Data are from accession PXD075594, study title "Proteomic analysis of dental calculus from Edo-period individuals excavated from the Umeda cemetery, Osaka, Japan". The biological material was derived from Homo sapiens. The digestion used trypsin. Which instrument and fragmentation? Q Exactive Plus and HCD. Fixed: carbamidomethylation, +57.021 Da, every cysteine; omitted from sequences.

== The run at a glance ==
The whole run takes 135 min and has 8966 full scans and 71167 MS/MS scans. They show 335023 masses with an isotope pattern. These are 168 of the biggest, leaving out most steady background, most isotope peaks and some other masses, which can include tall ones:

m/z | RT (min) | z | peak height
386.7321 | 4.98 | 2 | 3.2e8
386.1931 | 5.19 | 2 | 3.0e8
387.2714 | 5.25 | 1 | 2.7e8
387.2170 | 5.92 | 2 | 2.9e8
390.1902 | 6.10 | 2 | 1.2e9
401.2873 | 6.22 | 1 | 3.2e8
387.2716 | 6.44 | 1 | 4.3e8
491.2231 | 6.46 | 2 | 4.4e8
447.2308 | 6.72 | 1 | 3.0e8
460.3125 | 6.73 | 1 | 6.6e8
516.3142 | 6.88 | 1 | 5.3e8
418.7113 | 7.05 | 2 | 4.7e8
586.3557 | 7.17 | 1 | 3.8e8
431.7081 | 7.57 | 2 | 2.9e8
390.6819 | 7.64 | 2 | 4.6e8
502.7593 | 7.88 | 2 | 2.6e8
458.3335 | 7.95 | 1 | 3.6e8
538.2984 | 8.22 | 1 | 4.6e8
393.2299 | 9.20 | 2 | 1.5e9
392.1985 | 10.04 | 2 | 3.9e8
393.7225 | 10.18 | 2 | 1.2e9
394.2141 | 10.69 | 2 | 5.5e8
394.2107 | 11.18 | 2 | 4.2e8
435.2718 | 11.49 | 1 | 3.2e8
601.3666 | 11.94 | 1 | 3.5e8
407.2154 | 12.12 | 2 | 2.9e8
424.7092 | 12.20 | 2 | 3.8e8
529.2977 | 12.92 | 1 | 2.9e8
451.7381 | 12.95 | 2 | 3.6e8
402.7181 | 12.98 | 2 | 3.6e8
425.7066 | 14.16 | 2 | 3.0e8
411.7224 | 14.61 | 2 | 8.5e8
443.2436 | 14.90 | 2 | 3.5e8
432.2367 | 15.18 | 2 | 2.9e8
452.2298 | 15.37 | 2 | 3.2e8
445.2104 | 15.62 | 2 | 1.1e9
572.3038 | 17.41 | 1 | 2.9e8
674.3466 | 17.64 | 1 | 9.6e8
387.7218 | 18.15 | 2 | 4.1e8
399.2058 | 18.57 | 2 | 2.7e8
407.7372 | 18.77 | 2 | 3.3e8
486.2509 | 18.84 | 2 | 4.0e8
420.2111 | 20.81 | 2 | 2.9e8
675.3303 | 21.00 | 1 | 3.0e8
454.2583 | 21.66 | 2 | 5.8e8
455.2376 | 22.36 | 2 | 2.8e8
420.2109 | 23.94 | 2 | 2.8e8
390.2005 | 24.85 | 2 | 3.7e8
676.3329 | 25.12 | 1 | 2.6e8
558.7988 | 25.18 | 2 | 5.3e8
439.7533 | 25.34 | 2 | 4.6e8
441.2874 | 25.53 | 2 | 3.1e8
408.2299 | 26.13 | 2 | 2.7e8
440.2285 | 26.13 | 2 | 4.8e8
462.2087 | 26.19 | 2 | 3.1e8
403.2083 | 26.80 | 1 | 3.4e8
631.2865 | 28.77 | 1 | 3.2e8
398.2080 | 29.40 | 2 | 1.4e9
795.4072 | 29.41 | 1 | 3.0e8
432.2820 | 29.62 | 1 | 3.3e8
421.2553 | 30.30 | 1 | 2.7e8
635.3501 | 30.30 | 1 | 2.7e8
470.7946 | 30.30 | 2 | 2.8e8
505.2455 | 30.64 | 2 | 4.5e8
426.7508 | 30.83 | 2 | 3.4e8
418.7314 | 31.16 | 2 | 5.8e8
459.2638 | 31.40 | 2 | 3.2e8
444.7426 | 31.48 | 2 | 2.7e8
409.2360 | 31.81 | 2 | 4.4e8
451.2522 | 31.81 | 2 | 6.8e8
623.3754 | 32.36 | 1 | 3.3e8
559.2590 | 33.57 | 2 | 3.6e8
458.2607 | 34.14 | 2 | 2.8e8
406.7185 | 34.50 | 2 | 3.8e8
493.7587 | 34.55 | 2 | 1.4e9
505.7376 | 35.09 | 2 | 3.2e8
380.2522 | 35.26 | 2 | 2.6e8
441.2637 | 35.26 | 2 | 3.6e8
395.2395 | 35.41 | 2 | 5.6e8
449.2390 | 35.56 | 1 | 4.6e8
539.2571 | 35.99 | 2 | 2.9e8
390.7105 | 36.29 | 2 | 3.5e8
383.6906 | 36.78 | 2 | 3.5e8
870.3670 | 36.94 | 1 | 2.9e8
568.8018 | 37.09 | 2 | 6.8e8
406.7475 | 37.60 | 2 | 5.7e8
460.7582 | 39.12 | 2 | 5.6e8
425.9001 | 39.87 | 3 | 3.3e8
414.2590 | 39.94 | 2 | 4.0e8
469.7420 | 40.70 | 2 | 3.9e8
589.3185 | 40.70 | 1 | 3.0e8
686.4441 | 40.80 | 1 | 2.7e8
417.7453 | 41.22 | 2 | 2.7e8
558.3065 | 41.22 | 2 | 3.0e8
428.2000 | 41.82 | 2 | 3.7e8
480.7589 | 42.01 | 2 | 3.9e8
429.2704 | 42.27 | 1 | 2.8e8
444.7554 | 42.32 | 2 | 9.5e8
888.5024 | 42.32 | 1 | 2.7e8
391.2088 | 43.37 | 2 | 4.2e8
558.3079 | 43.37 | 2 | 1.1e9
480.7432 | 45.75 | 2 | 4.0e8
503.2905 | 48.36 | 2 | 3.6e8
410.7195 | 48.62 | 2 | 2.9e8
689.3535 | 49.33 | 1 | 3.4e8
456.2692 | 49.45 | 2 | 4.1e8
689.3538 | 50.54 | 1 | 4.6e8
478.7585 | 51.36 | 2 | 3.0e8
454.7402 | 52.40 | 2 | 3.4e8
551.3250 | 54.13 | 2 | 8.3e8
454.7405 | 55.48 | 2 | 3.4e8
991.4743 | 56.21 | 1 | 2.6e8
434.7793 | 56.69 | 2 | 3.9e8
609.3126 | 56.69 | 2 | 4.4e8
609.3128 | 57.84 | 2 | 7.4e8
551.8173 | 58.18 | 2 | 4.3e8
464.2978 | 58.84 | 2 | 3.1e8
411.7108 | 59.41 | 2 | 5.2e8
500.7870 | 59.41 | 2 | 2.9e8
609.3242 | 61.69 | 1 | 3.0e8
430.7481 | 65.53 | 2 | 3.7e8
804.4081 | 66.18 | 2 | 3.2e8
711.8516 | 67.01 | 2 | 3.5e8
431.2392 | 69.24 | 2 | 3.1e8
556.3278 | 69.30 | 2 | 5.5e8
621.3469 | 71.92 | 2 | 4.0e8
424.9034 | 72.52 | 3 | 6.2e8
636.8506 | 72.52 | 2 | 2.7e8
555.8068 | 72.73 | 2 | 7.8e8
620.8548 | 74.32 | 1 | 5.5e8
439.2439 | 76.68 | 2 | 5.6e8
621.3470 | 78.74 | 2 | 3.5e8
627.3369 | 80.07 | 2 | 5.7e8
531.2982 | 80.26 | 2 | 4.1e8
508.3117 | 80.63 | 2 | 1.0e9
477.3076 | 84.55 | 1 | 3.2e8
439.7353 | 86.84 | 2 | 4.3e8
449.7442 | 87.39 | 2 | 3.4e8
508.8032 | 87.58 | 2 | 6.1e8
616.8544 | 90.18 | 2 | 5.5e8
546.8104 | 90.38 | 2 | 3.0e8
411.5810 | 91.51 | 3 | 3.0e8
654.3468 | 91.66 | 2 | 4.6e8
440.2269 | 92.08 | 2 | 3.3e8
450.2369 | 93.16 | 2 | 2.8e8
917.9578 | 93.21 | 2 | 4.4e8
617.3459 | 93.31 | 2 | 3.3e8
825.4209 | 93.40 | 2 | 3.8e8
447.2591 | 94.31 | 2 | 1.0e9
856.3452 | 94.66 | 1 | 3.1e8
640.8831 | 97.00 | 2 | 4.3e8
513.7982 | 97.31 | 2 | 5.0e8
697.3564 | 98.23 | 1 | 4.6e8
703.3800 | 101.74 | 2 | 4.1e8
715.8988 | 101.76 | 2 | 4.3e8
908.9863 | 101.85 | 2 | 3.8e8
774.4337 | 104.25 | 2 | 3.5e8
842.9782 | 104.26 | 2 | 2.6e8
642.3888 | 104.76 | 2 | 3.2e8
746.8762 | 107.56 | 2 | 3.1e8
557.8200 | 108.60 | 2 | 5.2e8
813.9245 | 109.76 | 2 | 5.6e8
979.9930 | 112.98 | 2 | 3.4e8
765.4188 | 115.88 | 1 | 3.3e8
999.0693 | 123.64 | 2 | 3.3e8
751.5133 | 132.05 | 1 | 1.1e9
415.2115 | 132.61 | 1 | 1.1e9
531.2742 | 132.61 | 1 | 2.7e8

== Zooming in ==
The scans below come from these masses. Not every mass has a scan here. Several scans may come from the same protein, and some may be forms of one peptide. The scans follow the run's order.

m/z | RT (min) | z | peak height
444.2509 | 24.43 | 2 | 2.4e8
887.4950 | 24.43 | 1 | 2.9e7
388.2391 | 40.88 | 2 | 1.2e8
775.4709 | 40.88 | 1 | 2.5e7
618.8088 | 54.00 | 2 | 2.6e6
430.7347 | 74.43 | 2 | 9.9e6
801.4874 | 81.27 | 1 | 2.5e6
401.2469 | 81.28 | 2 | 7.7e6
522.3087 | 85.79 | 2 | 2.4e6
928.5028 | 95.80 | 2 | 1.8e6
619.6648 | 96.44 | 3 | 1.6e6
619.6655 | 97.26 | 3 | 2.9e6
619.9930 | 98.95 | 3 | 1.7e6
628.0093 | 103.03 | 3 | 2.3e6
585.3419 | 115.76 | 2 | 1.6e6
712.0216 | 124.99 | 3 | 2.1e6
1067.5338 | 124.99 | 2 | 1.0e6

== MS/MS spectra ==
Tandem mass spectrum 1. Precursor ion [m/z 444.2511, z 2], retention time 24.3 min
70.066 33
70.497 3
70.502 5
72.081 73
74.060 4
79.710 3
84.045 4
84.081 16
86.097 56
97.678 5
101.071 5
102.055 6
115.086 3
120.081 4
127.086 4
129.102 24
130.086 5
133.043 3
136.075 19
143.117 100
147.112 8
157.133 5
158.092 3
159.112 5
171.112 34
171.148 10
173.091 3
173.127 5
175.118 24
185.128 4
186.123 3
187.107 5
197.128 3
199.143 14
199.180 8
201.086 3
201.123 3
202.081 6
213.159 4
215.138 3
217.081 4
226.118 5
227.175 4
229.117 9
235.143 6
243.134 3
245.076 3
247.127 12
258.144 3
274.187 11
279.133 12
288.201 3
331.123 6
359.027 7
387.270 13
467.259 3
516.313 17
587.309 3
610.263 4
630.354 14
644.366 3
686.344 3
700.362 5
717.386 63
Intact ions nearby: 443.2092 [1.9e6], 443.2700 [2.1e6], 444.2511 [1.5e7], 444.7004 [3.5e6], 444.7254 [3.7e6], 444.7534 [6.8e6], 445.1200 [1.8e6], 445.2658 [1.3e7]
Assigned peaks: y1+ at 175.118, y2+ at 274.187, y3+ at 387.270, y4+ at 516.313, y5+ at 630.354, y6+ at 717.386, b2+ at 171.112, b3+ at 258.144, y1-NH3+ at 158.092, y6-NH3+ at 700.362, a2+ at 143.117, int(VS-CO) at 159.112, int(VS) at 187.107, int(SN) at 202.081, int(IV) at 213.159, int(EI-CO) at 215.138, int(EI) at 243.134, int(SNE) at 331.123, immonium V at 72.081, immonium E-H2O at 84.045, immonium L/I at 86.097, immonium E at 102.055
Plausible peptides:
#1 AVSNEIVR, probability 0.90

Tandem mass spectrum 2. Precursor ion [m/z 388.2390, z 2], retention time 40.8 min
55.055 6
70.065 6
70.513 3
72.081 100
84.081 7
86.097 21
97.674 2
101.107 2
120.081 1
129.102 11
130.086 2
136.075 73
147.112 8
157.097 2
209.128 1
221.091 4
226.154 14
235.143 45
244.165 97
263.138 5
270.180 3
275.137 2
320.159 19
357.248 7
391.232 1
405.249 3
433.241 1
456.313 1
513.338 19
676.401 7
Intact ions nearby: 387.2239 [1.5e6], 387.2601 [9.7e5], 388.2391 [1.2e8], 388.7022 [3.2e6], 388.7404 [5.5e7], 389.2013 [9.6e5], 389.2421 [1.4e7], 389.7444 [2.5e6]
Assigned peaks: y1+ at 147.112, y2+ at 244.165, y3+ at 357.248, y4+ at 456.313, y5+ at 513.338, y6+ at 676.401, b2+ at 263.138, b3+ at 320.159, y1-H2O+ at 129.102, y1-NH3+ at 130.086, y2-H2O+ at 226.154, a2+ at 235.143, int(GV) at 157.097, int(YG) at 221.091, int(GVI) at 270.180, int(YGVI) at 433.241, immonium P at 70.065, immonium V at 72.081, immonium K-NH3 at 84.081, immonium L/I at 86.097, immonium K at 101.107, immonium Y at 136.075
Plausible peptides:
#1 VYGVIPK, probability 0.99
From: Ribonuclease T2 (RNASET2, O00584)

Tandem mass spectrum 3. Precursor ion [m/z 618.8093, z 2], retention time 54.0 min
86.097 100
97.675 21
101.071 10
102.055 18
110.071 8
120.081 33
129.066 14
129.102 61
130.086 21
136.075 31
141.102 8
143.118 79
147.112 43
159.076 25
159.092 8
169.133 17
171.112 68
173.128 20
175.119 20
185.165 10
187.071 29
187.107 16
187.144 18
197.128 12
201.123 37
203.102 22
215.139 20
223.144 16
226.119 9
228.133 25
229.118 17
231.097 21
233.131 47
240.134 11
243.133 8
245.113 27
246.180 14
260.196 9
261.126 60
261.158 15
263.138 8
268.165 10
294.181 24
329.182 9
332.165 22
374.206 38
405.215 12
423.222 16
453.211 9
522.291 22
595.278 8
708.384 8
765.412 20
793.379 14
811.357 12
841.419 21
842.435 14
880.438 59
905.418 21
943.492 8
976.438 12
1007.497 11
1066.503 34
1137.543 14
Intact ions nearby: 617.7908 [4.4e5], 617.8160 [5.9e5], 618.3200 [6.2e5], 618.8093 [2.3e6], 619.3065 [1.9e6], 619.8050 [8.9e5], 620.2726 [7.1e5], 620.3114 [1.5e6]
Assigned peaks: y1+ at 147.112, y2+ at 294.181, y3+ at 423.222, y4+ at 522.291, y6+ at 708.384, y7+ at 765.412, y8+ at 880.438, y10+ at 1066.503, y11+ at 1137.543, b2+ at 171.112, b3+ at 228.133, y1-H2O+ at 129.102, y1-NH3+ at 130.086, y3-H2O+ at 405.215, y7-H2O++ at 374.206, a2+ at 143.118, immonium F at 120.081
Plausible peptides:
#1 VAGQ[Deamidated]DGSVVQ[Deamidated]FK, probability 0.95
From: Small ubiquitin-related modifier 3 (SUMO3, P55854) (or a close relative)

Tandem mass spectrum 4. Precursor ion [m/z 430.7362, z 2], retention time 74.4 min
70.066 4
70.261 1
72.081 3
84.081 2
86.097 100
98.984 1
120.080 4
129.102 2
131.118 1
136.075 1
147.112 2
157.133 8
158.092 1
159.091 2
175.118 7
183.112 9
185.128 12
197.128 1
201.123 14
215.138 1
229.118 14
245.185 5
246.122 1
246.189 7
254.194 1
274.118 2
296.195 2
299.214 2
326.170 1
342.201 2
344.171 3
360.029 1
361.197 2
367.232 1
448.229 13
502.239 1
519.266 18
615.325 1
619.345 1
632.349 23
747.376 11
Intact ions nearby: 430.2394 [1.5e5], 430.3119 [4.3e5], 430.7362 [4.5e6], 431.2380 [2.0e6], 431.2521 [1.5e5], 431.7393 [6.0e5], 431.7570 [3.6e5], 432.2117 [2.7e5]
Assigned peaks: y1+ at 175.118, y2+ at 361.197, y4+ at 519.266, y5+ at 632.349, y6+ at 747.376, b2+ at 229.118, b3+ at 342.201, y1-NH3+ at 158.092, y2-NH3+ at 344.171, y4-NH3+ at 502.239, y5-NH3+ at 615.325, a2+ at 201.123, immonium L/I at 86.097, immonium W at 159.091
Plausible peptides:
#1 LN[Deamidated]LSAWR, probability 0.98
From: Eosinophil peroxidase (EPX, P11678)

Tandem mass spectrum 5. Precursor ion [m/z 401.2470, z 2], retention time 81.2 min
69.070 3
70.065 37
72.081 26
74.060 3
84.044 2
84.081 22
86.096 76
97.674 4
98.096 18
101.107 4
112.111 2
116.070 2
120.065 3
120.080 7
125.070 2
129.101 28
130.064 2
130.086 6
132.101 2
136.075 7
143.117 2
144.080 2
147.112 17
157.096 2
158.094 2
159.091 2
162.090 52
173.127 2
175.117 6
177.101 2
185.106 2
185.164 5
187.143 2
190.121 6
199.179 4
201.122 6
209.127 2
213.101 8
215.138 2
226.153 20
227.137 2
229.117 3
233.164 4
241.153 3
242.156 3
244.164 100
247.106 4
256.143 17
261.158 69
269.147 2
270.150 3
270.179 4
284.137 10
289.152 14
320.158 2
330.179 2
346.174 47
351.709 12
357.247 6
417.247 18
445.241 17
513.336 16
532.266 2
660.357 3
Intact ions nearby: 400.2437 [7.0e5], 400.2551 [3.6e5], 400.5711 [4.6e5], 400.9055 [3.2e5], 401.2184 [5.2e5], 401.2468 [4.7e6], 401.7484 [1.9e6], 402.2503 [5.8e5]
Compared with scan 2, this peptide measures about 26.02 Da heavier. The peaks in common include scan 2's y1+, y2+, y3+ and y5+. Moved by the same mass: that scan's b2+ to 289.152, b3+ to 346.174.
Assigned peaks: y1+ at 147.112, y2+ at 244.164, y3+ at 357.247, y5+ at 513.336, b2+ at 289.152, b3+ at 346.174, b4+ at 445.241, y1-H2O+ at 129.101, y1-NH3+ at 130.086, y2-H2O+ at 226.153, y2-NH3+ at 227.137, a1+ at 98.096, a2+ at 261.158, a4+ at 417.247, int(GV) at 157.096, int(GVI) at 270.179, int(YGV) at 320.158, immonium P at 70.065, immonium V at 72.081, immonium K-NH3 at 84.081, immonium L/I at 86.096, immonium K at 101.107, immonium Y at 136.075
Plausible peptides:
#1 [Delta:H(2)C(2)]-VYGVIPK, probability 0.90
From: Ribonuclease T2 (RNASET2, O00584)

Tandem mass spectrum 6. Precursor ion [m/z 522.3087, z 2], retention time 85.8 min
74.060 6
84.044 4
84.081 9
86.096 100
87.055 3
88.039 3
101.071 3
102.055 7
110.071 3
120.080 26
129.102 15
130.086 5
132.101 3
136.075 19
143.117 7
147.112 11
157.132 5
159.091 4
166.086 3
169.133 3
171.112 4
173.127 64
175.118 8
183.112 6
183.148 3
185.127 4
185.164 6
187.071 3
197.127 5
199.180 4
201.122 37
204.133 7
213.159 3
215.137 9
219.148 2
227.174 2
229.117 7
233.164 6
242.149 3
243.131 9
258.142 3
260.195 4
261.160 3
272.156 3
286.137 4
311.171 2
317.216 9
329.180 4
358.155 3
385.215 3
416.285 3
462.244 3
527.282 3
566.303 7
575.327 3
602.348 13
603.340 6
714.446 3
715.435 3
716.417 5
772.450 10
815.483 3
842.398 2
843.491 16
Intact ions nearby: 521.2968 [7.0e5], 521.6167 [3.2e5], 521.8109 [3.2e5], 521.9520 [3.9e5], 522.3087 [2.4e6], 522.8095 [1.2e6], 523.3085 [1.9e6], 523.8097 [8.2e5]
Assigned peaks: y1+ at 147.112, y2+ at 204.133, y3+ at 317.216, y4+ at 416.285, y6+ at 602.348, y7+ at 715.435, y8+ at 772.450, y9+ at 843.491, b2+ at 201.122, b3+ at 272.156, b4+ at 329.180, y1-H2O+ at 129.102, y1-NH3+ at 130.086, b2-H2O+ at 183.112, b4-H2O+ at 311.171, a2+ at 173.127, int(GI-CO) at 143.117, int(LA-CO) at 157.132, int(GI) at 171.112, int(LA) at 185.127, int(VL-CO) at 185.164, int(GE) at 187.071, int(VL) at 213.159, int(EV) at 229.117, int(LAG) at 242.149, int(GEV) at 286.137, immonium E-H2O at 84.044, immonium K-NH3 at 84.081, immonium L/I at 86.096, immonium E at 102.055
Plausible peptides:
#1 SLAGIGEVLGK, probability 0.99
From: Barrier-to-autointegration factor (BANF1, O75531)

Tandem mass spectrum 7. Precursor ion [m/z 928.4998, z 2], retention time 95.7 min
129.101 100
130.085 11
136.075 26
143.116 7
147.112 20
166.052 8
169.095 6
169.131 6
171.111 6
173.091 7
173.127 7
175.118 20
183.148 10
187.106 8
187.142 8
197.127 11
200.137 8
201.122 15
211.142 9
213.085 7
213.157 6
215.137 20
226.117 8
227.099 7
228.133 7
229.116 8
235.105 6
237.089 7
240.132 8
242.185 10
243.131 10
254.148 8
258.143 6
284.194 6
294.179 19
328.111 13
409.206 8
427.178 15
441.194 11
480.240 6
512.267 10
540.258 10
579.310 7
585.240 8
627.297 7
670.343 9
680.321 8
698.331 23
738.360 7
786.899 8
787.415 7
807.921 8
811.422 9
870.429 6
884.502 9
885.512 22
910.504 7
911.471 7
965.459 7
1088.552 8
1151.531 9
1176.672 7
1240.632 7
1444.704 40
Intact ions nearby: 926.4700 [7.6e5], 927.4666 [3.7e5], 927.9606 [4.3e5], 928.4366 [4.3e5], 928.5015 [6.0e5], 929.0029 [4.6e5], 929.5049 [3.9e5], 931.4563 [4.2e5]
Assigned peaks: y1+ at 147.112, y2+ at 294.179, y3+ at 409.206, y4+ at 480.240, y5+ at 579.310, y7+ at 870.429, y12+ at 1444.704, y13++ at 786.899, b2+ at 171.111, b3+ at 284.194, y1-H2O+ at 129.101, y1-NH3+ at 130.085, a2+ at 143.116, immonium Y at 136.075
Plausible peptides:
#1 LGIKPSINYYQVADFK, probability 0.99
From: Ribonuclease T2 (RNASET2, O00584)

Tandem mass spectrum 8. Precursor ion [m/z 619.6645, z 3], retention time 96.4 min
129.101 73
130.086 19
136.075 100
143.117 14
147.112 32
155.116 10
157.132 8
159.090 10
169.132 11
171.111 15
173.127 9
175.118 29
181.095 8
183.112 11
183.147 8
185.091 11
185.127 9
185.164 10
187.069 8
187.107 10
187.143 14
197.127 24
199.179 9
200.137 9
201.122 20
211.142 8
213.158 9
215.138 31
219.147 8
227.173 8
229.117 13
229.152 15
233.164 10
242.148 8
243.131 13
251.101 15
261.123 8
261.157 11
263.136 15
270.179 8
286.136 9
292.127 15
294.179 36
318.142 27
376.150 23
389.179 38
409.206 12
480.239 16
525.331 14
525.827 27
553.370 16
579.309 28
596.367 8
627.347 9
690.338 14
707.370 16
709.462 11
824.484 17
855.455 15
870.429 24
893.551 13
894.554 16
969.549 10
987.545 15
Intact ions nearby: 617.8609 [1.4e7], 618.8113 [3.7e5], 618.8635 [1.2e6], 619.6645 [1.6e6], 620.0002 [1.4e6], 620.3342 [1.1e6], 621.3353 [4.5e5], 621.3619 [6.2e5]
Compared with scan 7, this peptide measures about 0.99 Da heavier. Recurring here: scan 7's b2+, y1+, y2+, y3+, y4+, y5+ and y7+.
Assigned peaks: y1+ at 147.112, y2+ at 294.179, y3+ at 409.206, y4+ at 480.239, y5+ at 579.309, y6+ at 707.370, y7+ at 870.429, b2+ at 171.111, b6+ at 596.367, b7+ at 709.462, b8+ at 824.484, b9+ at 987.545, y1-H2O+ at 129.101, y1-NH3+ at 130.086, y6-NH3+ at 690.338, a2+ at 143.117, int(VAD) at 286.136, immonium Y at 136.075
Plausible peptides:
#1 LGIKPSIN[Deamidated]YYQVADFK, probability 0.99
From: Ribonuclease T2 (RNASET2, O00584)

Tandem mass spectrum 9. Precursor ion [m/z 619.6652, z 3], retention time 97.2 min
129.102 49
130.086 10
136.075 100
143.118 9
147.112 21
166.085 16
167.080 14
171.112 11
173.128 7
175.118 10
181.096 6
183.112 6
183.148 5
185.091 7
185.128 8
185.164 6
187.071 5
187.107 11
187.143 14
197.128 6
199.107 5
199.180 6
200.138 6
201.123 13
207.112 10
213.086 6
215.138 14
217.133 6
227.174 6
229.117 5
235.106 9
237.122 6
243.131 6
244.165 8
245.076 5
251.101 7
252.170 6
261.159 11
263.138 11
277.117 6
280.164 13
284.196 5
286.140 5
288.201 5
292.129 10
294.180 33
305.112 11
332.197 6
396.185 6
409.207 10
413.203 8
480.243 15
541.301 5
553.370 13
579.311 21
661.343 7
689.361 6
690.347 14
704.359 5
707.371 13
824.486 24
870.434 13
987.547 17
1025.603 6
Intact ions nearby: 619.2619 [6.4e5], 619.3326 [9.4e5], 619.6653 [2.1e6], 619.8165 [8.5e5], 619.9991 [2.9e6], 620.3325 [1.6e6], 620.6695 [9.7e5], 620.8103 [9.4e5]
The same precursor as scan 8. Recurring here: scan 8's b9+, y1+, y2+, y3+, y4+, y5+, y6+ and y7+.
Assigned peaks: y1+ at 147.112, y2+ at 294.180, y3+ at 409.207, y4+ at 480.243, y5+ at 579.311, y6+ at 707.371, y7+ at 870.434, b2+ at 171.112, b3+ at 284.196, b8+ at 824.486, b9+ at 987.547, y1-H2O+ at 129.102, y1-NH3+ at 130.086, y6-NH3+ at 690.347, a2+ at 143.118, int(PS-H2O) at 167.080, int(SI-CO) at 173.128, int(SI-H2O) at 183.112, int(PS) at 185.091, int(AD) at 187.071, int(SI) at 201.123, int(IN[Deamidated]) at 229.117, int(VAD) at 286.140, int(YQ) at 292.129, int(PSIN[Deamidated]) at 413.203, immonium Y at 136.075
Plausible peptides:
#1 LGIKPSIN[Deamidated]YYQVADFK, probability 0.95
From: Ribonuclease T2 (RNASET2, O00584)

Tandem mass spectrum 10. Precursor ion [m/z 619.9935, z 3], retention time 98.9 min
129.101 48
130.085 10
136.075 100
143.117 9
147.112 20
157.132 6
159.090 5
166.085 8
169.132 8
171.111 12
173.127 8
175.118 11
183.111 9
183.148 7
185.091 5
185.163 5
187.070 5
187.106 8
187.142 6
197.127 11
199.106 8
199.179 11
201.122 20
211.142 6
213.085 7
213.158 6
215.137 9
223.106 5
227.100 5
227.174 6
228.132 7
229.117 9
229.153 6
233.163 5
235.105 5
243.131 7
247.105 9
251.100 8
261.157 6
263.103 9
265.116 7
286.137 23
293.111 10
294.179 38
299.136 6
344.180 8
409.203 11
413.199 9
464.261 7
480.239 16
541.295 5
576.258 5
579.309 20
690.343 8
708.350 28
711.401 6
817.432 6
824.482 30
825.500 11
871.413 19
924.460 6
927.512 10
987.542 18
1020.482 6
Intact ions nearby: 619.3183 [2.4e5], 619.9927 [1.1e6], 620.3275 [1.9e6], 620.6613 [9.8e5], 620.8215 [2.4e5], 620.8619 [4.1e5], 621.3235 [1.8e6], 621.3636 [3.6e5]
Relative to scan 9, the neutral mass is about 0.98 Da heavier. The peaks in common include scan 9's b2+, b8+, b9+, y1+, y2+, y3+, y4+ and y5+. Shifted by that mass: that scan's y6+ to 708.350, y7+ to 871.413.
Assigned peaks: y1+ at 147.112, y2+ at 294.179, y3+ at 409.203, y4+ at 480.239, y5+ at 579.309, y6+ at 708.350, y7+ at 871.413, b2+ at 171.111, b8+ at 824.482, b9+ at 987.542, y1-H2O+ at 129.101, y1-NH3+ at 130.085, y6-H2O+ at 690.343, a2+ at 143.117, int(SI-CO) at 173.127, int(SI-H2O) at 183.111, int(PS) at 185.091, int(AD) at 187.070, int(SI) at 201.122, int(IN[Deamidated]) at 229.117, int(DF-CO) at 235.105, int(DF) at 263.103, int(YQ[Deamidated]-CO) at 265.116, int(VAD) at 286.137, int(YQ[Deamidated]) at 293.111, int(PSIN[Deamidated]) at 413.199, int(PSIN[Deamidated]Y) at 576.258, immonium Y at 136.075
Plausible peptides:
#1 LGIKPSIN[Deamidated]YYQ[Deamidated]VADFK, probability 0.95
From: Ribonuclease T2 (RNASET2, O00584)

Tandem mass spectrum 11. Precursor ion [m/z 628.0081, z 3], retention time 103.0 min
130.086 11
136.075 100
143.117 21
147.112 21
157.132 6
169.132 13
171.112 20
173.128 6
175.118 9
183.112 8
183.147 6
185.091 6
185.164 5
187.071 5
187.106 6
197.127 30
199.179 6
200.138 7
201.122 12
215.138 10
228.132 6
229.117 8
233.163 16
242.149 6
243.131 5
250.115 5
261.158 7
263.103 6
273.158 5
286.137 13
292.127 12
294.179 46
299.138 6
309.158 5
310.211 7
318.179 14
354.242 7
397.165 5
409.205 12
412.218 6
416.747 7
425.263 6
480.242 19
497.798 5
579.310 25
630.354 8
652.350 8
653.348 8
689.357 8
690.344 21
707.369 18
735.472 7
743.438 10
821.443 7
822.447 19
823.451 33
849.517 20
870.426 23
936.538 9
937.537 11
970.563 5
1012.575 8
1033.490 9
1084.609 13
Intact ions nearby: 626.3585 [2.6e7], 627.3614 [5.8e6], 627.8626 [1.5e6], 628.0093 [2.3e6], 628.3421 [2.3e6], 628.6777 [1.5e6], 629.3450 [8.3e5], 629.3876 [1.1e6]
Relative to scan 7, this peptide measures about 26.02 Da heavier. The peaks in common include scan 7's y1+, y2+, y3+, y4+, y5+ and y7+. Shifted by that mass: that scan's b2+ to 197.127, b3+ to 310.211.
Assigned peaks: y1+ at 147.112, y2+ at 294.179, y3+ at 409.205, y4+ at 480.242, y5+ at 579.310, y6+ at 707.369, y7+ at 870.426, y8+ at 1033.490, b2+ at 197.127, b3+ at 310.211, b7+ at 735.472, b8+ at 849.517, b8++ at 425.263, b9+ at 1012.575, b11++ at 652.350, y1-NH3+ at 130.086, y6-H2O+ at 689.357, y6-NH3+ at 690.344, b8-NH3++ at 416.747, a2+ at 169.132, int(GI-CO) at 143.117, int(GI) at 171.112, int(SI-CO) at 173.128, int(SI-H2O) at 183.112, int(PS) at 185.091, int(AD) at 187.071, int(IN-CO) at 200.138, int(SI) at 201.122, int(IN) at 228.132, int(DF) at 263.103, int(VAD) at 286.137, int(YQ) at 292.127, int(PSIN) at 412.218, immonium Y at 136.075
Plausible peptides:
#1 [Delta:H(2)C(2)]-LGIKPSINYYQVADFK, probability 0.80
#2 anything else, probability 0.20
From: Ribonuclease T2 (RNASET2, O00584), if the peptide is right

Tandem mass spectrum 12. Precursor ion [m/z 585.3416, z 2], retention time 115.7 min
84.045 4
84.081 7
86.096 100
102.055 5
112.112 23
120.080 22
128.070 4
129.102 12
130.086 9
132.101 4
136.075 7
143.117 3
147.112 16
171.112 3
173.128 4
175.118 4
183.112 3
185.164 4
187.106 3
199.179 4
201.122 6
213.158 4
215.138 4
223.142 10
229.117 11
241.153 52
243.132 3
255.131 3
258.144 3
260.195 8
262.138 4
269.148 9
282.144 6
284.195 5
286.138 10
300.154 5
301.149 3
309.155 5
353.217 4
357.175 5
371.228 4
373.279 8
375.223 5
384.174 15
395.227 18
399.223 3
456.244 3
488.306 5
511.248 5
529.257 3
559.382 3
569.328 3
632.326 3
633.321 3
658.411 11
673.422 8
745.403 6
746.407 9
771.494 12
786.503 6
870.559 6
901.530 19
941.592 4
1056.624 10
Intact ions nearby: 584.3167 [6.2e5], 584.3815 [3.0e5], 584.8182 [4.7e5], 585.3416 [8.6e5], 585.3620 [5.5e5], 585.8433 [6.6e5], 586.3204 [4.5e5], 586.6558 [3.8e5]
Assigned peaks: y1+ at 147.112, y2+ at 260.195, y3+ at 373.279, y5+ at 559.382, y6+ at 673.422, y7+ at 786.503, y8+ at 901.530, b2+ at 269.148, b3+ at 384.174, y1-H2O+ at 129.102, y1-NH3+ at 130.086, a1+ at 128.070, a2+ at 241.153, int(VL-CO) at 185.164, int(SV) at 187.106, int(LD-CO) at 201.122, int(VL) at 213.158, int(LD) at 229.117, int(NSV) at 301.149, int(LDLN) at 456.244, immonium E-H2O at 84.045, immonium K-NH3 at 84.081, immonium L/I at 86.096, immonium E at 102.055
Plausible peptides:
#1 [Delta:H(2)C(2)]-ELDLNSVLLK, probability 0.90
From: Ribonuclease T2 (RNASET2, O00584)

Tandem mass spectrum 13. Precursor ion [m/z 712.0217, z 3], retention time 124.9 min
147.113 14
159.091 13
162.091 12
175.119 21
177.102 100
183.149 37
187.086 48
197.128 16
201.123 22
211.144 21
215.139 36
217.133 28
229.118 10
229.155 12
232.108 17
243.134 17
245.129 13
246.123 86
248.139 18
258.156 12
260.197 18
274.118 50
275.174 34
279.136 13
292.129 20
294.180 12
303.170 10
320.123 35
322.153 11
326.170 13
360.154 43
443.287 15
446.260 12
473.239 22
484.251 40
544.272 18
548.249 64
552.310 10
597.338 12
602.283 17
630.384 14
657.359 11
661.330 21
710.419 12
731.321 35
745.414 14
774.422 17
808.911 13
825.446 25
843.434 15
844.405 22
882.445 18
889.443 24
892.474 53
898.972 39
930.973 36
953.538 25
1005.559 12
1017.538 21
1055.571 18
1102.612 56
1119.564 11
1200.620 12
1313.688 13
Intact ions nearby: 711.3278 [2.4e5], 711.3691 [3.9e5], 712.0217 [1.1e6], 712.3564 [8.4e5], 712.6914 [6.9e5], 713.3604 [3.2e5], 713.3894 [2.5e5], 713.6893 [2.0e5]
Assigned peaks: y1+ at 175.119, y2+ at 322.153, y4+ at 548.249, y5+ at 661.330, y6+ at 774.422, y7+ at 889.443, y8+ at 1017.538, y13++ at 808.911, y14++ at 882.445, y15++ at 930.973, b2+ at 274.118, y2-CH4SO+ at 258.156, y4-CH4SO+ at 484.251, y5-CH4SO+ at 597.338, y6-CH4SO+ at 710.419, y7-CH4SO+ at 825.446, y8-CH4SO+ at 953.538, y15-CH4SO++ at 898.972, a2+ at 246.123, int(PFN[Deamidated]) at 360.154, int(PFN[Deamidated]L) at 473.239, int(PFN[Deamidated]LE) at 602.283, int(PFN[Deamidated]LEE) at 731.321, immonium W at 159.091
Plausible peptides:
#1 SWPFN[Deamidated]LEEIKDLLPEM[Oxidation]R, probability 0.90
From: Ribonuclease T2 (RNASET2, O00584)

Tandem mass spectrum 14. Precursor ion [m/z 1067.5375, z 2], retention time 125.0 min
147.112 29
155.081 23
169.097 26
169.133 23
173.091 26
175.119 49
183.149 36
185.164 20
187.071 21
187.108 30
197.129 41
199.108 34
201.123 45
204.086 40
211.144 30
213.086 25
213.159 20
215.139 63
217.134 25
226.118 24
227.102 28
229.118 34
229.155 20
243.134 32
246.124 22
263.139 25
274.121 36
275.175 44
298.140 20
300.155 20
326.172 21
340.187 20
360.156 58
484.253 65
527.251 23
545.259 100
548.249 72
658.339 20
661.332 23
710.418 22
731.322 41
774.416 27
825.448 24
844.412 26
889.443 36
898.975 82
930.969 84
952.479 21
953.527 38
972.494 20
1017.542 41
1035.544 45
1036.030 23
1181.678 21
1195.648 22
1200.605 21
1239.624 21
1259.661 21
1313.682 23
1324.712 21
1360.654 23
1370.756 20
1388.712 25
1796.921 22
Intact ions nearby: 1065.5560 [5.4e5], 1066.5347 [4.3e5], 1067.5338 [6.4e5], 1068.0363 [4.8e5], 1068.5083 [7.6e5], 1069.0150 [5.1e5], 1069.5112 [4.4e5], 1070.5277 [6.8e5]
The same neutral mass as scan 13, at another charge and at about the same time. The peaks in common include scan 13's b2+, y1+, y4+, y5+, y6+, y7+, y8+ and y15++.
Assigned peaks: y1+ at 175.119, y4+ at 548.249, y5+ at 661.332, y6+ at 774.416, y7+ at 889.443, y8+ at 1017.542, y10+ at 1259.661, y11+ at 1388.712, y15++ at 930.969, b2+ at 274.121, b11+ at 1360.654, y4-CH4SO+ at 484.253, y6-CH4SO+ at 710.418, y7-CH4SO+ at 825.448, y11-CH4SO+ at 1324.712, y15-CH4SO++ at 898.975, a2+ at 246.124, int(LPE) at 340.187, int(PFN[Deamidated]) at 360.156, int(PFN[Deamidated]LEE) at 731.322
Plausible peptides:
#1 SWPFN[Deamidated]LEEIKDLLPEM[Oxidation]R, probability 0.55
#2 SWPFNLEEIKDLLPEM[Oxidation]R via the M+1 peak, probability 0.35
The extra dalton could be deamidation or an isotope peak.
From: Ribonuclease T2 (RNASET2, O00584)

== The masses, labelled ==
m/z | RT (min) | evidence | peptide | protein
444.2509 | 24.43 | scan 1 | AVSNEIVR | -
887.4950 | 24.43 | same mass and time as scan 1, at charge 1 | AVSNEIVR | -
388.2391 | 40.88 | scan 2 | VYGVIPK | RNASET2
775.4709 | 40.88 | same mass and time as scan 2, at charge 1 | VYGVIPK | RNASET2
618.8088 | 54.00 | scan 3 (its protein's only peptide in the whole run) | VAGQ[Deamidated]DGSVVQ[Deamidated]FK | SUMO3 (or a close relative) (rests on one peptide)
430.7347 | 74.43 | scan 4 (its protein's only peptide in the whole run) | LN[Deamidated]LSAWR | EPX (rests on one peptide)
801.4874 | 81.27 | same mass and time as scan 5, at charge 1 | [Delta:H(2)C(2)]-VYGVIPK | RNASET2
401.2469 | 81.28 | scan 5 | [Delta:H(2)C(2)]-VYGVIPK | RNASET2
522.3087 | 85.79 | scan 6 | SLAGIGEVLGK | BANF1
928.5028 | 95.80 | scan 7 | LGIKPSINYYQVADFK | RNASET2
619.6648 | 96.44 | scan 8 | LGIKPSIN[Deamidated]YYQVADFK | RNASET2
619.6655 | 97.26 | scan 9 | LGIKPSIN[Deamidated]YYQVADFK | RNASET2
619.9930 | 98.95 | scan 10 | LGIKPSIN[Deamidated]YYQ[Deamidated]VADFK | RNASET2
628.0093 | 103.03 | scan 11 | [Delta:H(2)C(2)]-LGIKPSINYYQVADFK (uncertain) | RNASET2, if the peptide is right
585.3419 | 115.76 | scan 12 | [Delta:H(2)C(2)]-ELDLNSVLLK | RNASET2
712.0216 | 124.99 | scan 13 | SWPFN[Deamidated]LEEIKDLLPEM[Oxidation]R | RNASET2
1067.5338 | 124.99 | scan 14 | SWPFN[Deamidated]LEEIKDLLPEM[Oxidation]R (uncertain) | RNASET2

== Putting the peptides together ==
- Scans 2, 5, 7, 8, 9, 10, 12, 13 and 14: 4 peptides of Ribonuclease T2 (RNASET2, O00584). These scans cover residues 78-94, 144-169 and 175-181 of its 256 residues. Scan 11 may belong here too.